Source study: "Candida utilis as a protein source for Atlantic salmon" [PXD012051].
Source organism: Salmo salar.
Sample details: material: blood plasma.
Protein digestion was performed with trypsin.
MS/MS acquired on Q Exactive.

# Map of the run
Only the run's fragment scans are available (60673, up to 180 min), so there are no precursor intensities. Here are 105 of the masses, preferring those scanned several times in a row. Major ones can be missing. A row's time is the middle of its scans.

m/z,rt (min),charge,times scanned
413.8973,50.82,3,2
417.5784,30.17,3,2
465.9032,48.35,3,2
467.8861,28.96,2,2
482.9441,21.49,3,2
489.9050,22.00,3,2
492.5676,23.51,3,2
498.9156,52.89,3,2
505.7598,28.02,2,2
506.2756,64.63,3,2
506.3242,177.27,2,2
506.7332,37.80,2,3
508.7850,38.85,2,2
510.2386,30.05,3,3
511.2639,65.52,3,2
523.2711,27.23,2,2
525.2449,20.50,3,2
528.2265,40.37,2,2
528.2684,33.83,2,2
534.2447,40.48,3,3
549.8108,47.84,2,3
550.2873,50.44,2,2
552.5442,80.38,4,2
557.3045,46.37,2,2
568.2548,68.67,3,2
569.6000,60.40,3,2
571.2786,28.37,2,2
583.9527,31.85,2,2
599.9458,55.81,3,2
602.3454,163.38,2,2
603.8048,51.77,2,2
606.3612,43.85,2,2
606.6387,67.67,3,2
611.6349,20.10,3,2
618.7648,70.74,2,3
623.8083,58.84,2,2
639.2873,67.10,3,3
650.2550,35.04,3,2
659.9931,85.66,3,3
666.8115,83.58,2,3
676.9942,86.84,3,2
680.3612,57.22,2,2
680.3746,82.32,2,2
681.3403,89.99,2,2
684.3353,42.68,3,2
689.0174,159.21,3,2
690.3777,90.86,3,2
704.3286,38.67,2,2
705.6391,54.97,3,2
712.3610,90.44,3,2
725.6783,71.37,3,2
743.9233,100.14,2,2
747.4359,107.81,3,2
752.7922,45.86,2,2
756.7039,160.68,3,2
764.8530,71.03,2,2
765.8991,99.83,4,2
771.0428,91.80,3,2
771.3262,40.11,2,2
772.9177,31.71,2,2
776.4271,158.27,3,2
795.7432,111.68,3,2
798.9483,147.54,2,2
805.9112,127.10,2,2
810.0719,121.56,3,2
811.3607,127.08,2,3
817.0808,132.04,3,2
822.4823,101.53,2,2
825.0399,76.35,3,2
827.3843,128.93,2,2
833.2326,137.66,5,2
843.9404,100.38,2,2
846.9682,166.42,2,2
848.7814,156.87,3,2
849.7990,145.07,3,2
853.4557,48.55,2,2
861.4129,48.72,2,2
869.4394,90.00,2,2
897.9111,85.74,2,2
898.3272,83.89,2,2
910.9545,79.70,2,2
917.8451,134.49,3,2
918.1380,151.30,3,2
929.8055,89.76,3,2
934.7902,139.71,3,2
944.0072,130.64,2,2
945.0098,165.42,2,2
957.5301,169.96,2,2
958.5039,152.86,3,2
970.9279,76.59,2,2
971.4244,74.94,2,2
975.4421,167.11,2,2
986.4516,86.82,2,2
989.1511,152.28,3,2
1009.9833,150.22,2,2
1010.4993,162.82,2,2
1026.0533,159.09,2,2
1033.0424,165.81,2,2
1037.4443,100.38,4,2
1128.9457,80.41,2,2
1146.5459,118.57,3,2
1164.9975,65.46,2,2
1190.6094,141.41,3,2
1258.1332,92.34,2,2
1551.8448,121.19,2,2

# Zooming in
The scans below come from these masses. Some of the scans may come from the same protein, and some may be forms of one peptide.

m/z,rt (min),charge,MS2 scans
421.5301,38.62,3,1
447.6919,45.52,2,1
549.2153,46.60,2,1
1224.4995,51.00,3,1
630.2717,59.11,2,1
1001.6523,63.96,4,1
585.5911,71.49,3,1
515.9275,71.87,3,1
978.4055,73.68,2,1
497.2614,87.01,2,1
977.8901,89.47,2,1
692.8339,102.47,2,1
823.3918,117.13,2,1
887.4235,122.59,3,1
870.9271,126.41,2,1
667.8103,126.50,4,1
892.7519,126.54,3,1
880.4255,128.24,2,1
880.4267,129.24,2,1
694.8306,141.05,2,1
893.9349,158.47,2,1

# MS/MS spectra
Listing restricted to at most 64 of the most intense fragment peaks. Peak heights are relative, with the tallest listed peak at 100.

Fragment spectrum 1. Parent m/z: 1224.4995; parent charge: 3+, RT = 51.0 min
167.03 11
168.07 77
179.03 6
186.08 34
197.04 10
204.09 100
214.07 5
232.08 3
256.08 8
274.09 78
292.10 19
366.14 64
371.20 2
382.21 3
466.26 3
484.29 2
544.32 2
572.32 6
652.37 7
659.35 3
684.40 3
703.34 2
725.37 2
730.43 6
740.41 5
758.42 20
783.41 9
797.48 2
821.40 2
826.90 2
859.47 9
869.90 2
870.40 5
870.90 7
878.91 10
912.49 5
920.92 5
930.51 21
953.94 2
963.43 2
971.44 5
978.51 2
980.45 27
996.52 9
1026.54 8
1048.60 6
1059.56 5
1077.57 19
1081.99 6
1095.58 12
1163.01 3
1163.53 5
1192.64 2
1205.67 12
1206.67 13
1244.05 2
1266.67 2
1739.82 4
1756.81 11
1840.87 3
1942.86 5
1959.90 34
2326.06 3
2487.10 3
Peak identities: y3 +HSK = 371.20; y4 +L = 484.29; y6 +SI = 684.40; y7 +L = 797.48; y10 +GGH = 1048.60; y12 +SM = 1266.67; y15 2+ +NC[Carbamidomethyl]T = 821.40; ox HexNAc-2H2O = 168.07; ox HexNAc-H2O = 186.08; ox HexNAc = 204.09; ox NeuAc-H2O = 274.09; ox NeuAc = 292.10; ox HexHexNAc = 366.14; Y0 2+ = 878.91; Y1 2+ = 980.45; Y2 2+ = 1081.99; Y3 2+ = 1163.01; Y4 2+ = 1244.05; Y0 = 1756.81; Y1 = 1959.90; Y4 = 2487.10
Rank 1: DN[Glycan:HexNAc4Hex5NeuAc1]C[Carbamidomethyl]TSMGGHLSILHSK selected as M+1, very likely, 90%
Source protein: C type lectin receptor B isoform X1 (LOC100136447, A0ABM3ERE1)

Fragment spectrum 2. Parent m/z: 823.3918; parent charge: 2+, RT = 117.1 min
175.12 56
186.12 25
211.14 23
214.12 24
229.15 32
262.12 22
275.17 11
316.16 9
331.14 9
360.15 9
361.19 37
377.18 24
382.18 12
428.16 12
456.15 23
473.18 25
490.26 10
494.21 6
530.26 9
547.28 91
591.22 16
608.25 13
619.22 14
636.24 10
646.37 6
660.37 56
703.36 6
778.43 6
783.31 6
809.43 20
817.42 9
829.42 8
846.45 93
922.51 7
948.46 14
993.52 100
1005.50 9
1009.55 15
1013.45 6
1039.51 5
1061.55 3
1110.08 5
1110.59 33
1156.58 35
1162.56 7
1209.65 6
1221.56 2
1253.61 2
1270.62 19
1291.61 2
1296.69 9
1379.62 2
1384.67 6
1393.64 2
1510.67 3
Peak identities: y1 +R = 175.12; y3 +SD = 377.18; y4 +L = 490.26; y5 +G = 547.28; y6 +I = 660.37; y7 +W = 846.45; y8 +F = 993.52; y9 +Y = 1156.58; y10 +N = 1270.62; y11 +N = 1384.67; b3 +GGF = 262.12; y3-NH3 = 360.15; y5-NH3 = 530.26; y7-NH3 = 829.42; b5-NH3 = 473.18; b6-NH3 = 636.24; b7-NH3 = 783.31
Rank 1: GGFNNYFWIGLSDR, near certain, 99%
Source protein: C type lectin receptor B isoform X1 (LOC100136447, A0ABM3ERE1)

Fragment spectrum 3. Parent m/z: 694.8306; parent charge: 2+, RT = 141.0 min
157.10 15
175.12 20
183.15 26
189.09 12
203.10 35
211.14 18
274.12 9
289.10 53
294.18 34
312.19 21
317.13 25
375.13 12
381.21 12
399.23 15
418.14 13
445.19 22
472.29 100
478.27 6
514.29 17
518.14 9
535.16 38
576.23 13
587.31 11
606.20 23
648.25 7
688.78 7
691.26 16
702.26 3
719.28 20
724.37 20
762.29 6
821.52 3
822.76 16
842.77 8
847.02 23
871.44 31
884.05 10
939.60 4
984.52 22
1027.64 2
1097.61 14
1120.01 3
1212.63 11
Peak identities: y2 +SP = 203.10; y5 +PIT = 514.29; b1 +[Carbamyl]-I = 157.10; b2 +C[Carbamidomethyl] = 317.13; b3 +Q = 445.19; b4 +M = 576.23; b5 +D = 691.26; b6 +A = 762.29; y4-H2O = 399.23; internal PIT-H2O = 294.18; internal PIT = 312.19; internal QMD = 375.13; internal C[Carbamidomethyl]QMD = 535.16
Rank 1: [Carbamyl]-IC[Carbamidomethyl]QMDAIPITSP, very likely, 90%
Source protein: C type lectin receptor B isoform X1 (LOC100136447, A0ABM3ERE1)

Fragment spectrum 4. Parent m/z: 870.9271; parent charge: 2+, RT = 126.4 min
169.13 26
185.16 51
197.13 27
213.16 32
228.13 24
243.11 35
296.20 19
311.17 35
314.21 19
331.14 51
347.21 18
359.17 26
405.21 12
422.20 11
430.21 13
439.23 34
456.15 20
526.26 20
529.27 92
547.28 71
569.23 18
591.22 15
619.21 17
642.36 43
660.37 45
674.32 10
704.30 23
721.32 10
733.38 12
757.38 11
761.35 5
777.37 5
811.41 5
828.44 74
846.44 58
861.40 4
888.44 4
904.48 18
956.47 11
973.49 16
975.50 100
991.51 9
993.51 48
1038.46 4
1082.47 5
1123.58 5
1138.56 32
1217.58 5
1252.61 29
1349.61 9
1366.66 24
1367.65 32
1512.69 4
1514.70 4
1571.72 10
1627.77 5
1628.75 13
Peak identities: none made
Rank 1: no peptide assigned

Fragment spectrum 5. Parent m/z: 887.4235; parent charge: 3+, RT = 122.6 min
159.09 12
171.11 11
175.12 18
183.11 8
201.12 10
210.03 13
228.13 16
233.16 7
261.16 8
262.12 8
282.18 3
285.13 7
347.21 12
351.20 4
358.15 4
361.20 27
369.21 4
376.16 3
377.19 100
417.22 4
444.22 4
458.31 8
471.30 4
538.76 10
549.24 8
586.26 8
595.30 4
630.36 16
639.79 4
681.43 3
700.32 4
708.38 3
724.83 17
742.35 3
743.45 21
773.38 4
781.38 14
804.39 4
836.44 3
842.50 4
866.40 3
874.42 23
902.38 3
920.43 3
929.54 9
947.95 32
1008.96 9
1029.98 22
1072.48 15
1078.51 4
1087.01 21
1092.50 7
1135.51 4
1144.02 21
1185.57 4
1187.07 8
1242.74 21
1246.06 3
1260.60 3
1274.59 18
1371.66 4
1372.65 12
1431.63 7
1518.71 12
Peak identities: y1 +R = 175.12; y2 +W[Oxidation] = 377.19; y4 +GD = 549.24; y8 2+ = 538.76; y10 2+ +SD = 639.79; y12 2+ +GL = 724.83; y13 2+ +I = 781.38; y14 2+ +W = 874.42; y15 2+ +F = 947.95; b2 +IG = 171.11; b3 +G = 228.13; y12-NH3 = 1431.63; b6-NH3 = 586.26; internal LS-H2O = 183.11; internal LS = 201.12; internal FN = 262.12; internal FNN = 376.16; W immonium = 159.09
Rank 1: IGGFNNYFWIGLSDRELEGDW[Oxidation]R, likely, 75%
Source protein: C type lectin receptor B isoform X1 (LOC100136447, A0ABM3ERE1), if the peptide is right

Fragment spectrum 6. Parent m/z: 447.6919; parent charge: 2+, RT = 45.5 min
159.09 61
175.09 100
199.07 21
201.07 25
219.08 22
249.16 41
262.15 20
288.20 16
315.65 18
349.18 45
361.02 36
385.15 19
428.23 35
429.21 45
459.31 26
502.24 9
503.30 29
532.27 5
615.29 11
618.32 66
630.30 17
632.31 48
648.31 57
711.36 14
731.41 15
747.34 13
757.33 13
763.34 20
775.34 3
Peak identities: y2 +SR = 262.15; y3 +S = 349.18; y5 +WP = 632.31; y6 +D = 747.34; y4-H2O = 428.23; y4-NH3 = 429.21; y5-NH3 = 615.29; b2-CH4SO = 199.07; b3-CH4SO = 385.15; W immonium = 159.09
Rank 1: M[Oxidation]DWPSSR, near certain, 98%
Source protein: C type lectin receptor B isoform X1 (LOC100136447, A0ABM3ERE1)

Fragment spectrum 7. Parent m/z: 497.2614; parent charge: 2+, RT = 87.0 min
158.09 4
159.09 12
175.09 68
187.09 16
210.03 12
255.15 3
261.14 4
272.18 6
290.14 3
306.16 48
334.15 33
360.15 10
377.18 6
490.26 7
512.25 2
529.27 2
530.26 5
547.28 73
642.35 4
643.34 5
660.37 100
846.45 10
Relative to scan 2, this peptide measures about 652.26 Da lighter. Shared peaks include that scan's y3, y4, y5, y6 and y7.
Peak identities: y2 +DR = 290.14; y3 +S = 377.18; y4 +L = 490.26; y5 +G = 547.28; y6 +I = 660.37; y7 +W = 846.45; b2 +FW = 334.15; y1-NH3 = 158.09; y3-NH3 = 360.15; y5-H2O = 529.27; y5-NH3 = 530.26; y6-H2O = 642.35; y6-NH3 = 643.34; a2 = 306.16; W immonium = 159.09
Rank 1: FWIGLSDR, near certain, 99%
Source protein: C type lectin receptor B isoform X1 (LOC100136447, A0ABM3ERE1)

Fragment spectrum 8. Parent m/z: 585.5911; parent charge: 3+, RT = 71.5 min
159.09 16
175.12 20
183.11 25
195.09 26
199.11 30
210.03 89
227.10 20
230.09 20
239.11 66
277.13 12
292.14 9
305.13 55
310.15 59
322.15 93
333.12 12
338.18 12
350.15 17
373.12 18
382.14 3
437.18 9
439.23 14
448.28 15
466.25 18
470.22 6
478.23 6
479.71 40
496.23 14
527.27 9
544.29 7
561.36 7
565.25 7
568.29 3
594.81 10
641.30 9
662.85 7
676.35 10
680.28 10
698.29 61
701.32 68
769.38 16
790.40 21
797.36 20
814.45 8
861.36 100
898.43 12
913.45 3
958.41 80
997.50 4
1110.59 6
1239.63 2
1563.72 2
Peak identities: y1 +R = 175.12; y2 +Y = 338.18; y3 +T = 439.23; y5 +DF = 701.32; y6 +C[Carbamidomethyl] = 861.36; y7 +P = 958.41; y7 2+ = 479.71; b2 +TH = 239.11; b3 +A = 310.15; b4 +W = 496.23; b6 +SD = 698.29; b7 +V = 797.36; y4-H2O = 568.29; b5-H2O = 565.25; b6-H2O = 680.28; internal PC[Carbamidomethyl]D = 373.12; W immonium = 159.09
Rank 1: THAWSDVPC[Carbamidomethyl]DFTYR, near certain, 99%
Source protein: C type lectin receptor B isoform X1 (LOC100136447, A0ABM3ERE1)

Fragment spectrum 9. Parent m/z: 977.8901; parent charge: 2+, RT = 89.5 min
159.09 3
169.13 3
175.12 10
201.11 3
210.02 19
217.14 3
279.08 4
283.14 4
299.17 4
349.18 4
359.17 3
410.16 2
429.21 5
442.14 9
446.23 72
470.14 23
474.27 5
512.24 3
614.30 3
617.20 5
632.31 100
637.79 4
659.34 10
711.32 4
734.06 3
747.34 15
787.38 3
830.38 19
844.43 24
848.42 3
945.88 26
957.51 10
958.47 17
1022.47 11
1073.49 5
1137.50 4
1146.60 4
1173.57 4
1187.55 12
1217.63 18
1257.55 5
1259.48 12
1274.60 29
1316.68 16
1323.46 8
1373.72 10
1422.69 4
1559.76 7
Compared with scan 6, the neutral mass is about 1060.40 Da heavier. Recurring here: that scan's y3, y5 and y6.
Peak identities: y1 +R = 175.12; y3 +SS = 349.18; y4 +P = 446.23; y5 +W = 632.31; y6 +D = 747.34; y8 +KM[Oxidation] = 1022.47; y9 +D = 1137.50; b3 +C[Pyro-carbamidomethyl]YY = 470.14; b4 +F = 617.20; b10 = 1323.46; y4-NH3 = 429.21; y5-H2O = 614.30; y7-CH4SO = 830.38; y8-CH4SO = 958.47; y10-CH4SO = 1187.55; a2 = 279.08; a3 = 442.14; W immonium = 159.09
Rank 1: C[Pyro-carbamidomethyl]YYFSNDKM[Oxidation]DWPSSR, likely, 70%
Source protein: C type lectin receptor B isoform X1 (LOC100136447, A0ABM3ERE1), if the peptide is right

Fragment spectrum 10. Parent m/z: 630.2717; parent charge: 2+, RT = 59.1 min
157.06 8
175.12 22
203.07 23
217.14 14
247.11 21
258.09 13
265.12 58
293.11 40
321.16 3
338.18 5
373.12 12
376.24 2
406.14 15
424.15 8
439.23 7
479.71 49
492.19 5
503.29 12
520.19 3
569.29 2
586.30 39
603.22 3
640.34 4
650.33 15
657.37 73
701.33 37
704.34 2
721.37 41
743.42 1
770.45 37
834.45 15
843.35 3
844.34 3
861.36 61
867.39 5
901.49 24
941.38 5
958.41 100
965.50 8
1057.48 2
Against scan 8, the neutral mass is about 495.22 Da lighter. The peaks in common include scan 8's y1, y2, y3, y5, y6, y7 and y7 2+. Moved by the same mass: scan 8's b6 to 203.07 (b2 here).
Peak identities: y1 +R = 175.12; y2 +Y = 338.18; y3 +T = 439.23; y4 +F = 586.30; y5 +D = 701.33; y6 +C[Carbamidomethyl] = 861.36; y7 +P = 958.41; y7 2+ = 479.71; y8 +V = 1057.48; b2 +SD = 203.07; y2-NH3 = 321.16; y6-H2O = 843.35; y7-NH3 = 941.38; internal TY-H2O = 247.11; internal PC[Carbamidomethyl] = 258.09; internal TY = 265.12; internal PC[Carbamidomethyl]D = 373.12; internal PC[Carbamidomethyl]DF = 520.19
Rank 1: SDVPC[Carbamidomethyl]DFTYR, near certain, 99%
Source protein: C type lectin receptor B isoform X1 (LOC100136447, A0ABM3ERE1)

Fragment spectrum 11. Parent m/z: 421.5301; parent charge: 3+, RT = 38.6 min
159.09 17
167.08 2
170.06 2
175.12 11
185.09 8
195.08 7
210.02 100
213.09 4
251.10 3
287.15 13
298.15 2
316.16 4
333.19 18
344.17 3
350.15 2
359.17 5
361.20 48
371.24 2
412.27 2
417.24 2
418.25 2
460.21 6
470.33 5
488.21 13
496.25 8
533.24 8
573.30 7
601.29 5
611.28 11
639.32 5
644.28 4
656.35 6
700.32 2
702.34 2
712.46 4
Peak identities: y1 +R = 175.12; y2 +W = 361.20; y4 +GD = 533.24; b3 +SDR = 359.17; b4 +E = 488.21; b5 +L = 601.29; y2-NH3 = 344.17; y5-H2O = 644.28; a4 = 460.21; a5 = 573.30; W immonium = 159.09
Rank 1: SDRELEGDWR, near certain, 99%
Source protein: C type lectin receptor B isoform X1 (LOC100136447, A0ABM3ERE1)

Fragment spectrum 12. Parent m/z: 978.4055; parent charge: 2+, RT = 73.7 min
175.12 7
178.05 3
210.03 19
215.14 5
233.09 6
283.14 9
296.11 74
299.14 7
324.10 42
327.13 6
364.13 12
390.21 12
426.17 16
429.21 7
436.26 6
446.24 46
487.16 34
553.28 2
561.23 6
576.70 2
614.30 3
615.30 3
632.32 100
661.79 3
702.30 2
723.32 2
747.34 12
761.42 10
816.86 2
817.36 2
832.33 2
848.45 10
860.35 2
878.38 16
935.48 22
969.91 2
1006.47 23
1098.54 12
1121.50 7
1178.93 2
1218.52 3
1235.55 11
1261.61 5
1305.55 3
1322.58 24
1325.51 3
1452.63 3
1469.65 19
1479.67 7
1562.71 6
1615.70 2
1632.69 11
Peak identities: y1 +R = 175.12; y4 +PSS = 446.24; y5 +W = 632.32; y6 +D = 747.34; y7 +M = 878.38; y8 +K = 1006.47; y9 +D = 1121.50; y10 +N = 1235.55; y11 +S = 1322.58; y11 2+ = 661.79; y12 +F = 1469.65; y13 2+ +Y = 816.86; b2 +C[Carbamidomethyl]Y = 324.10; b3 +Y = 487.16; y4-NH3 = 429.21; y5-H2O = 614.30; y5-NH3 = 615.30; y10-NH3 = 1218.52; y11-NH3 = 1305.55; y12-NH3 = 1452.63; y13-NH3 = 1615.70; a2 = 296.11; internal YY-CO = 299.14; internal YY = 327.13; internal YYFS = 561.23; y13 2+ M+1 = 817.36
Rank 1: C[Carbamidomethyl]YYFSNDKMDWPSSR, near certain, 99%
Source protein: C type lectin receptor B isoform X1 (LOC100136447, A0ABM3ERE1)

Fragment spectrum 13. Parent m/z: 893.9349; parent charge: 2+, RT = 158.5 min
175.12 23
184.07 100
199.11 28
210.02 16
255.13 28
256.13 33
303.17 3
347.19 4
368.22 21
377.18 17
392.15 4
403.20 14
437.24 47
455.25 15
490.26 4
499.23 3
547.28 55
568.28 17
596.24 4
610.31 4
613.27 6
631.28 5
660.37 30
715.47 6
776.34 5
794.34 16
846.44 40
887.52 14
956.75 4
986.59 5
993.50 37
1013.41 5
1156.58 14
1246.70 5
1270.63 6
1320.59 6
Compared with scan 2, the neutral mass is about 141.09 Da heavier. Shared peaks include that scan's y3, y4, y5, y6, y7, y8, y9 and y10. Moved by the same mass: that scan's b3 to 403.20 (b4 here).
Peak identities: y1 +R = 175.12; y3 +SD = 377.18; y4 +L = 490.26; y5 +G = 547.28; y6 +I = 660.37; y7 +W = 846.44; y8 +F = 993.50; y9 +Y = 1156.58; y10 +N = 1270.63; b2 +[Formyl]-IG = 199.11; b3 +G = 256.13; b4 +F = 403.20; b6 +NN = 631.28; b7 +Y = 794.34; b5-H2O = 499.23; b6-H2O = 613.27; b7-H2O = 776.34; internal NNY = 392.15
Rank 1: [Formyl]-IGGFNNYFWIGLSDR, very likely, 90%
Source protein: C type lectin receptor B isoform X1 (LOC100136447, A0ABM3ERE1)

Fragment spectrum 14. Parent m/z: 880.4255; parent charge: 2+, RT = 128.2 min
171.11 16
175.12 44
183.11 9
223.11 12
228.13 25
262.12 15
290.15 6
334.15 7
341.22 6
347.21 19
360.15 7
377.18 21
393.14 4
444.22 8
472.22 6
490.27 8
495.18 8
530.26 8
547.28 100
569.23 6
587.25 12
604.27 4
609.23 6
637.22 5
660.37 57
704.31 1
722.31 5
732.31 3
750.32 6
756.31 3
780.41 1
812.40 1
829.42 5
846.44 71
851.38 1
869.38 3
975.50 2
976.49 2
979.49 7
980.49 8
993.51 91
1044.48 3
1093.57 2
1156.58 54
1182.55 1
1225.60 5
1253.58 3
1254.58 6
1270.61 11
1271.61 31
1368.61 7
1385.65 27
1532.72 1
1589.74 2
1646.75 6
Relative to scan 13, the neutral mass is about 27.02 Da lighter. Shared peaks include scan 13's y1, y5, y6, y7, y8 and y9. Shifted by that mass: scan 13's b6 to 604.27.
Peak identities: y1 +R = 175.12; y2 +D = 290.15; y5 +GLS = 547.28; y6 +I = 660.37; y7 +W = 846.44; y8 +F = 993.51; y9 +Y = 1156.58; y10 +N[Deamidated] = 1271.61; y11 +N = 1385.65; y12 +F = 1532.72; y13 +G = 1589.74; y14 +G = 1646.75; b2 +IG = 171.11; b3 +G = 228.13; b6 +FNN[Deamidated] = 604.27; y3-NH3 = 360.15; y5-NH3 = 530.26; y7-NH3 = 829.42; y8-H2O = 975.50; y8-NH3 = 976.49; y10-NH3 = 1254.58; y11-NH3 = 1368.61; b5-NH3 = 472.22; b6-NH3 = 587.25; internal FN = 262.12; internal FW = 334.15; internal NN[Deamidated]Y = 393.14
Rank 1: IGGFNN[Deamidated]YFWIGLSDR, very likely, 85% or IGGFN[Deamidated]NYFWIGLSDR, long shot, 10%
Source protein: C type lectin receptor B isoform X1 (LOC100136447, A0ABM3ERE1)

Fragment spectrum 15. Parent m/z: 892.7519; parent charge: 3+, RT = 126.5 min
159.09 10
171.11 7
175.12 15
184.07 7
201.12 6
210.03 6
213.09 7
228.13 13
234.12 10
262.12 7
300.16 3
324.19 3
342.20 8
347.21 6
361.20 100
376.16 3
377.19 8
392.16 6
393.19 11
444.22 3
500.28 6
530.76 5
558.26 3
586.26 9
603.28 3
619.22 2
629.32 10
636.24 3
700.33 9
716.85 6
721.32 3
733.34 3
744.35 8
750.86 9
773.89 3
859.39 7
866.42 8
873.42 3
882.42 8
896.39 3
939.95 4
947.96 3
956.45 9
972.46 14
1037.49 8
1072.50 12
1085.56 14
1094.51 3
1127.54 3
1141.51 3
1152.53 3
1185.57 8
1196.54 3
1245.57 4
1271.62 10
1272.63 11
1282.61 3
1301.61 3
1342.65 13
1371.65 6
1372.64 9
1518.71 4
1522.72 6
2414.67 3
Relative to scan 14, this peptide measures about 916.40 Da heavier. Shared peaks include scan 14's b2, b3 and y1.
Peak identities: y1 +R = 175.12; y2 +W = 361.20; y8 2+ = 530.76; y12 2+ = 716.85; y14 2+ +W[Dioxidation]I = 882.42; y16 2+ +YF = 1037.49; y17 2+ +N = 1094.51; b2 +IG = 171.11; b3 +G = 228.13; b6 +FNN = 603.28; b11 = 1301.61; b18 2+ = 1072.50; y14-H2O 2+ = 873.42; b6-NH3 = 586.26; b8-NH3 = 896.39; internal LS = 201.12; internal FN-CO = 234.12; internal FN = 262.12; internal LEG = 300.16; internal FNN = 376.16; internal NNY = 392.16; W immonium = 159.09
Rank 1: IGGFNNYFW[Dioxidation]IGLSDRELEGDWR, likely, 80%
Source protein: C type lectin receptor B isoform X1 (LOC100136447, A0ABM3ERE1), if the peptide is right

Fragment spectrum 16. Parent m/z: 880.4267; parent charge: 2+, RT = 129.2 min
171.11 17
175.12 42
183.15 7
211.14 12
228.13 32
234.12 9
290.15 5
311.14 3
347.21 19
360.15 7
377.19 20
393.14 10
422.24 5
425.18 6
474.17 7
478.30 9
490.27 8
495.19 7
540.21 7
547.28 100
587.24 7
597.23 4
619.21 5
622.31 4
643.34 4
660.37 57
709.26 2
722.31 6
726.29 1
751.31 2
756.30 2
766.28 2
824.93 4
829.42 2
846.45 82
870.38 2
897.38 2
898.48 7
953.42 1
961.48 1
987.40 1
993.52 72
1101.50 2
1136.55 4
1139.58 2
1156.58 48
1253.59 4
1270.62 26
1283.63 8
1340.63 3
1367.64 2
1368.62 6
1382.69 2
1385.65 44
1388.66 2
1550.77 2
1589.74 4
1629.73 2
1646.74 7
Same precursor as scan 14. A modification may sit on another residue here, which would move the fragments between the two sites. Shared peaks include scan 14's y2, y5, y6, y7, y8, y9, y11 and y13.
Peak identities: y1 +R = 175.12; y2 +D = 290.15; y5 +GLS = 547.28; y6 +I = 660.37; y7 +W = 846.45; y8 +F = 993.52; y9 +Y = 1156.58; y10 +N = 1270.62; y11 +N[Deamidated] = 1385.65; y13 +GF = 1589.74; b2 +IG = 171.11; b3 +G = 228.13; y3-NH3 = 360.15; y6-NH3 = 643.34; y7-NH3 = 829.42; y10-NH3 = 1253.59; y11-H2O = 1367.64; y11-NH3 = 1368.62; y14-NH3 = 1629.73; b6-NH3 = 587.24; b8-NH3 = 897.38; internal YF = 311.14; internal N[Deamidated]NY = 393.14; internal NYF = 425.18; internal FN[Deamidated]NY = 540.21
Rank 1: IGGFN[Deamidated]NYFWIGLSDR, near certain, 99%
Source protein: C type lectin receptor B isoform X1 (LOC100136447, A0ABM3ERE1)

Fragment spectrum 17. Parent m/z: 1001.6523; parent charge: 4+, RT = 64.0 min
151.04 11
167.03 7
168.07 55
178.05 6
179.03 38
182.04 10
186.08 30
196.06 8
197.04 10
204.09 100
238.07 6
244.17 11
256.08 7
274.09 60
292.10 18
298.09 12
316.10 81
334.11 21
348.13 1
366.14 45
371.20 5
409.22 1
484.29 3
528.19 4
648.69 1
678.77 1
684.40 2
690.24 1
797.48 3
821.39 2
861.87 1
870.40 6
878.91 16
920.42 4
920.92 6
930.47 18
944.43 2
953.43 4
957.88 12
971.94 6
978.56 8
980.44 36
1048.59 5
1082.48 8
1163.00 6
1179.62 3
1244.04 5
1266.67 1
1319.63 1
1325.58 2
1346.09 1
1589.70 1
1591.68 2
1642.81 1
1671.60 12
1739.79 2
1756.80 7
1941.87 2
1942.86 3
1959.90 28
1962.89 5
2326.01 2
Peak identities: y3 +HSK = 371.20; y4 +L = 484.29; y6 +SI = 684.40; y7 +L = 797.48; y10 +GGH = 1048.59; y11 +M = 1179.62; y12 +S = 1266.67; y15 2+ +NC[Carbamidomethyl]T = 821.39; ox HexNAc-2H2O = 168.07; ox HexNAc-H2O = 186.08; ox HexNAc = 204.09; ox NeuAc-H2O = 274.09; ox NeuAc = 292.10; ox HexHexNAc = 366.14; ox Hex2HexNAc = 528.19; Y0 2+ = 878.91; Y1 2+ = 980.44; Y3 2+ = 1163.00; Y4 2+ = 1244.04; Y0 = 1756.80; Y1 = 1959.90
Rank 1: DN[Glycan:HexNAc5Hex4NeuAc2]C[Carbamidomethyl]TSMGGHLSILHSK selected as M+1, very likely, 90%
Source protein: C type lectin receptor B isoform X1 (LOC100136447, A0ABM3ERE1)

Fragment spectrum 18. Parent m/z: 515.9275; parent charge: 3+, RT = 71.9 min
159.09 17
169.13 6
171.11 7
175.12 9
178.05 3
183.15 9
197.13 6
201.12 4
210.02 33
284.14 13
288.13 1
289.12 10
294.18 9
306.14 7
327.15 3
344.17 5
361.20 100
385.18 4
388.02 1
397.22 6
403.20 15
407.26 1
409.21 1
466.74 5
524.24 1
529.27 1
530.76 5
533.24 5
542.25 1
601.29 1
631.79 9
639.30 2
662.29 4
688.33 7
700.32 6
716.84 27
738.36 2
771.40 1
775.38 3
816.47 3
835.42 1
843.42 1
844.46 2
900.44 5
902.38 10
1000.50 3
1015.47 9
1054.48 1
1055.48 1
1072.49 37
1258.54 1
Relative to scan 11, the neutral mass is about 283.19 Da heavier. Shared peaks include scan 11's y1, y2 and y4. Shifted by that mass: scan 11's b4 to 771.40 (b7 here).
Peak identities: y1 +R = 175.12; y2 +W = 361.20; y4 +GD = 533.24; y5 +E = 662.29; y6 +L = 775.38; y8 2+ +RE = 530.76; y10 2+ +SD = 631.79; y11 2+ +L = 688.33; y12 2+ +G = 716.84; b2 +IG = 171.11; b7 = 771.40; y2-NH3 = 344.17; internal LS = 201.12; W immonium = 159.09
Rank 1: IGLSDRELEGDWR, near certain, 99%
Source protein: C type lectin receptor B isoform X1 (LOC100136447, A0ABM3ERE1)

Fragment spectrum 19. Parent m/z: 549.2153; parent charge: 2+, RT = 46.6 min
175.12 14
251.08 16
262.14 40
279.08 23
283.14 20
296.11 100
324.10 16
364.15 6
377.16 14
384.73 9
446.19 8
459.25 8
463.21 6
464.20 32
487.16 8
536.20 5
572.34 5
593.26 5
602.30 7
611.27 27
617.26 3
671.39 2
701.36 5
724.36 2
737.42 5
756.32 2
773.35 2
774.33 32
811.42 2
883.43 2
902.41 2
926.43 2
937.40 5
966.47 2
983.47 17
Compared with scan 12, this peptide measures about 858.38 Da lighter. The peaks in common include that scan's b2 and b3. Shifted by that mass: that scan's y10 to 377.16 (y3 here), y11 to 464.20 (y4 here), y12 to 611.27 (y5 here).
Peak identities: y2 +DK = 262.14; y3 +N[Deamidated] = 377.16; y4 +S = 464.20; y5 +F = 611.27; y6 +Y = 774.33; y7 +Y = 937.40; b2 +C[Carbamidomethyl]Y = 324.10; b3 +Y = 487.16; y4-H2O = 446.19; y5-H2O = 593.26; y6-H2O = 756.32; a2 = 296.11
Rank 1: C[Carbamidomethyl]YYFSN[Deamidated]DK, near certain, 99%
Source protein: C type lectin receptor B isoform X1 (LOC100136447, A0ABM3ERE1)

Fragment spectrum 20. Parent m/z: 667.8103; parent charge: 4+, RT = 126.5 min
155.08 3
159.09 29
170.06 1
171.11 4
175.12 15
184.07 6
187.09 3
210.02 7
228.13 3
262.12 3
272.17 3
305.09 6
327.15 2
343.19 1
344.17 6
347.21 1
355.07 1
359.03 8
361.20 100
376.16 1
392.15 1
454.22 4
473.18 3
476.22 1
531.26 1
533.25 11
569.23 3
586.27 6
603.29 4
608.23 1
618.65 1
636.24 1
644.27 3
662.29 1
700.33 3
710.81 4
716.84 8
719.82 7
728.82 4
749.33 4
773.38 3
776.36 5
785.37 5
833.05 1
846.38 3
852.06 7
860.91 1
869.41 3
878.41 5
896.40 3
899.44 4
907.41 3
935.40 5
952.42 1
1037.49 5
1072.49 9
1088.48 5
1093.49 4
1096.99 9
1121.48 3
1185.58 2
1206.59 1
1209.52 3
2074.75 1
Compared with scan 18, this peptide measures about 1122.45 Da heavier. The peaks in common include scan 18's b2, y1, y2, y4 and y5.
Peak identities: y1 +R = 175.12; y2 +W = 361.20; y3 +D = 476.22; y4 +G = 533.25; y5 +E = 662.29; y12 2+ = 728.82; y13 2+ +I = 785.37; y14 2+ +W = 878.41; b2 +IG = 171.11; b3 +G = 228.13; b6 +FNN = 603.29; y2-H2O = 343.19; y2-NH3 = 344.17; y5-H2O = 644.27; y12-H2O 2+ = 719.82; y13-H2O 2+ = 776.36; y14-H2O 2+ = 869.41; b6-NH3 = 586.27; b7-NH3 = 749.33; b8-NH3 = 896.40; b19-NH3 2+ = 1088.48; internal FN = 262.12; internal FNN = 376.16; internal NNY = 392.15; W immonium = 159.09
Rank 1: IGGFNNYFWIGLSDRELEGDWR plus an aluminium ion in place of three protons (+23.958 Da), site not determined, very likely, 90%
Source protein: C type lectin receptor B isoform X1 (LOC100136447, A0ABM3ERE1)

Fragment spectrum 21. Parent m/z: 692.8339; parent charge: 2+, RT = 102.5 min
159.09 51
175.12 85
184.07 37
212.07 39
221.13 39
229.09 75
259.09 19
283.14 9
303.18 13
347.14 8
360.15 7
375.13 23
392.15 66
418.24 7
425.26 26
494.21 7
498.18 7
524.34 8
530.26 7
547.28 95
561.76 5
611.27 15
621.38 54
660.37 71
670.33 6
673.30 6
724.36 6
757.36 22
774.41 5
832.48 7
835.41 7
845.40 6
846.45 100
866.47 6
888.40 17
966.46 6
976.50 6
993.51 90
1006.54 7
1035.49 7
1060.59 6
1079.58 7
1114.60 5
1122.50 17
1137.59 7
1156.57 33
Against scan 2, this peptide measures about 261.12 Da lighter. Recurring here: that scan's y1, y5, y6, y7, y8 and y9.
Peak identities: y1 +R = 175.12; y5 = 547.28; y6 +I = 660.37; y7 +W = 846.45; y8 +F = 993.51; y9 +Y = 1156.57; b2 +NN = 229.09; b3 +Y = 392.15; y3-NH3 = 360.15; y5-NH3 = 530.26; y8-NH3 = 976.50; b2-NH3 = 212.07; b3-NH3 = 375.13; W immonium = 159.09
Rank 1: NNYFWIGLSDR, near certain, 99%
Source protein: C type lectin receptor B isoform X1 (LOC100136447, A0ABM3ERE1)

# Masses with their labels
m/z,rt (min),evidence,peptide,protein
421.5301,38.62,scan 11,SDRELEGDWR,C type lectin receptor B isoform X1 (A0ABM3ERE1)
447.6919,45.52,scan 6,M[Oxidation]DWPSSR,C type lectin receptor B isoform X1 (A0ABM3ERE1)
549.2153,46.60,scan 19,C[Carbamidomethyl]YYFSN[Deamidated]DK,C type lectin receptor B isoform X1 (A0ABM3ERE1)
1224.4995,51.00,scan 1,DN[Glycan:HexNAc4Hex5NeuAc1]C[Carbamidomethyl]TSMGGHLSILHSK selected as M+1,C type lectin receptor B isoform X1 (A0ABM3ERE1)
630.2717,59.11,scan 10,SDVPC[Carbamidomethyl]DFTYR,C type lectin receptor B isoform X1 (A0ABM3ERE1)
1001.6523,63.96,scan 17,DN[Glycan:HexNAc5Hex4NeuAc2]C[Carbamidomethyl]TSMGGHLSILHSK selected as M+1,C type lectin receptor B isoform X1 (A0ABM3ERE1)
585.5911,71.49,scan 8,THAWSDVPC[Carbamidomethyl]DFTYR,C type lectin receptor B isoform X1 (A0ABM3ERE1)
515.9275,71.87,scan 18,IGLSDRELEGDWR,C type lectin receptor B isoform X1 (A0ABM3ERE1)
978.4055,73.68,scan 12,C[Carbamidomethyl]YYFSNDKMDWPSSR,C type lectin receptor B isoform X1 (A0ABM3ERE1)
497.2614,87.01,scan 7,FWIGLSDR,C type lectin receptor B isoform X1 (A0ABM3ERE1)
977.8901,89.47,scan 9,C[Pyro-carbamidomethyl]YYFSNDKM[Oxidation]DWPSSR (uncertain),"C type lectin receptor B isoform X1 (A0ABM3ERE1), if the peptide is right"
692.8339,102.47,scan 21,NNYFWIGLSDR,C type lectin receptor B isoform X1 (A0ABM3ERE1)
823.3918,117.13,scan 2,GGFNNYFWIGLSDR,C type lectin receptor B isoform X1 (A0ABM3ERE1)
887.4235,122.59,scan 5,IGGFNNYFWIGLSDRELEGDW[Oxidation]R (uncertain),"C type lectin receptor B isoform X1 (A0ABM3ERE1), if the peptide is right"
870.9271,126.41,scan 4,unknown,-
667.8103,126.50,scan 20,"IGGFNNYFWIGLSDRELEGDWR plus an aluminium ion in place of three protons (+23.958 Da), site not determined",C type lectin receptor B isoform X1 (A0ABM3ERE1)
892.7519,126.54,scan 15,IGGFNNYFW[Dioxidation]IGLSDRELEGDWR (uncertain),"C type lectin receptor B isoform X1 (A0ABM3ERE1), if the peptide is right"
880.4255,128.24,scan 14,IGGFNN[Deamidated]YFWIGLSDR (site uncertain),C type lectin receptor B isoform X1 (A0ABM3ERE1)
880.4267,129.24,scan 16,IGGFN[Deamidated]NYFWIGLSDR,C type lectin receptor B isoform X1 (A0ABM3ERE1)
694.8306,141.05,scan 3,[Carbamyl]-IC[Carbamidomethyl]QMDAIPITSP,C type lectin receptor B isoform X1 (A0ABM3ERE1)
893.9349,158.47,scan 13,[Formyl]-IGGFNNYFWIGLSDR,C type lectin receptor B isoform X1 (A0ABM3ERE1)

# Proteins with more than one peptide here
- Scans 1, 2, 3, 6, 7, 8, 10, 11, 12, 13, 14, 16, 17, 18, 19, 20 and 21: 14 peptides of C type lectin receptor B isoform X1 (LOC100136447, A0ABM3ERE1). These scans cover residues 126-156, 169-190, 229-242 and 244-255 of its 255 residues. Scans 5, 9 and 15 may belong here too.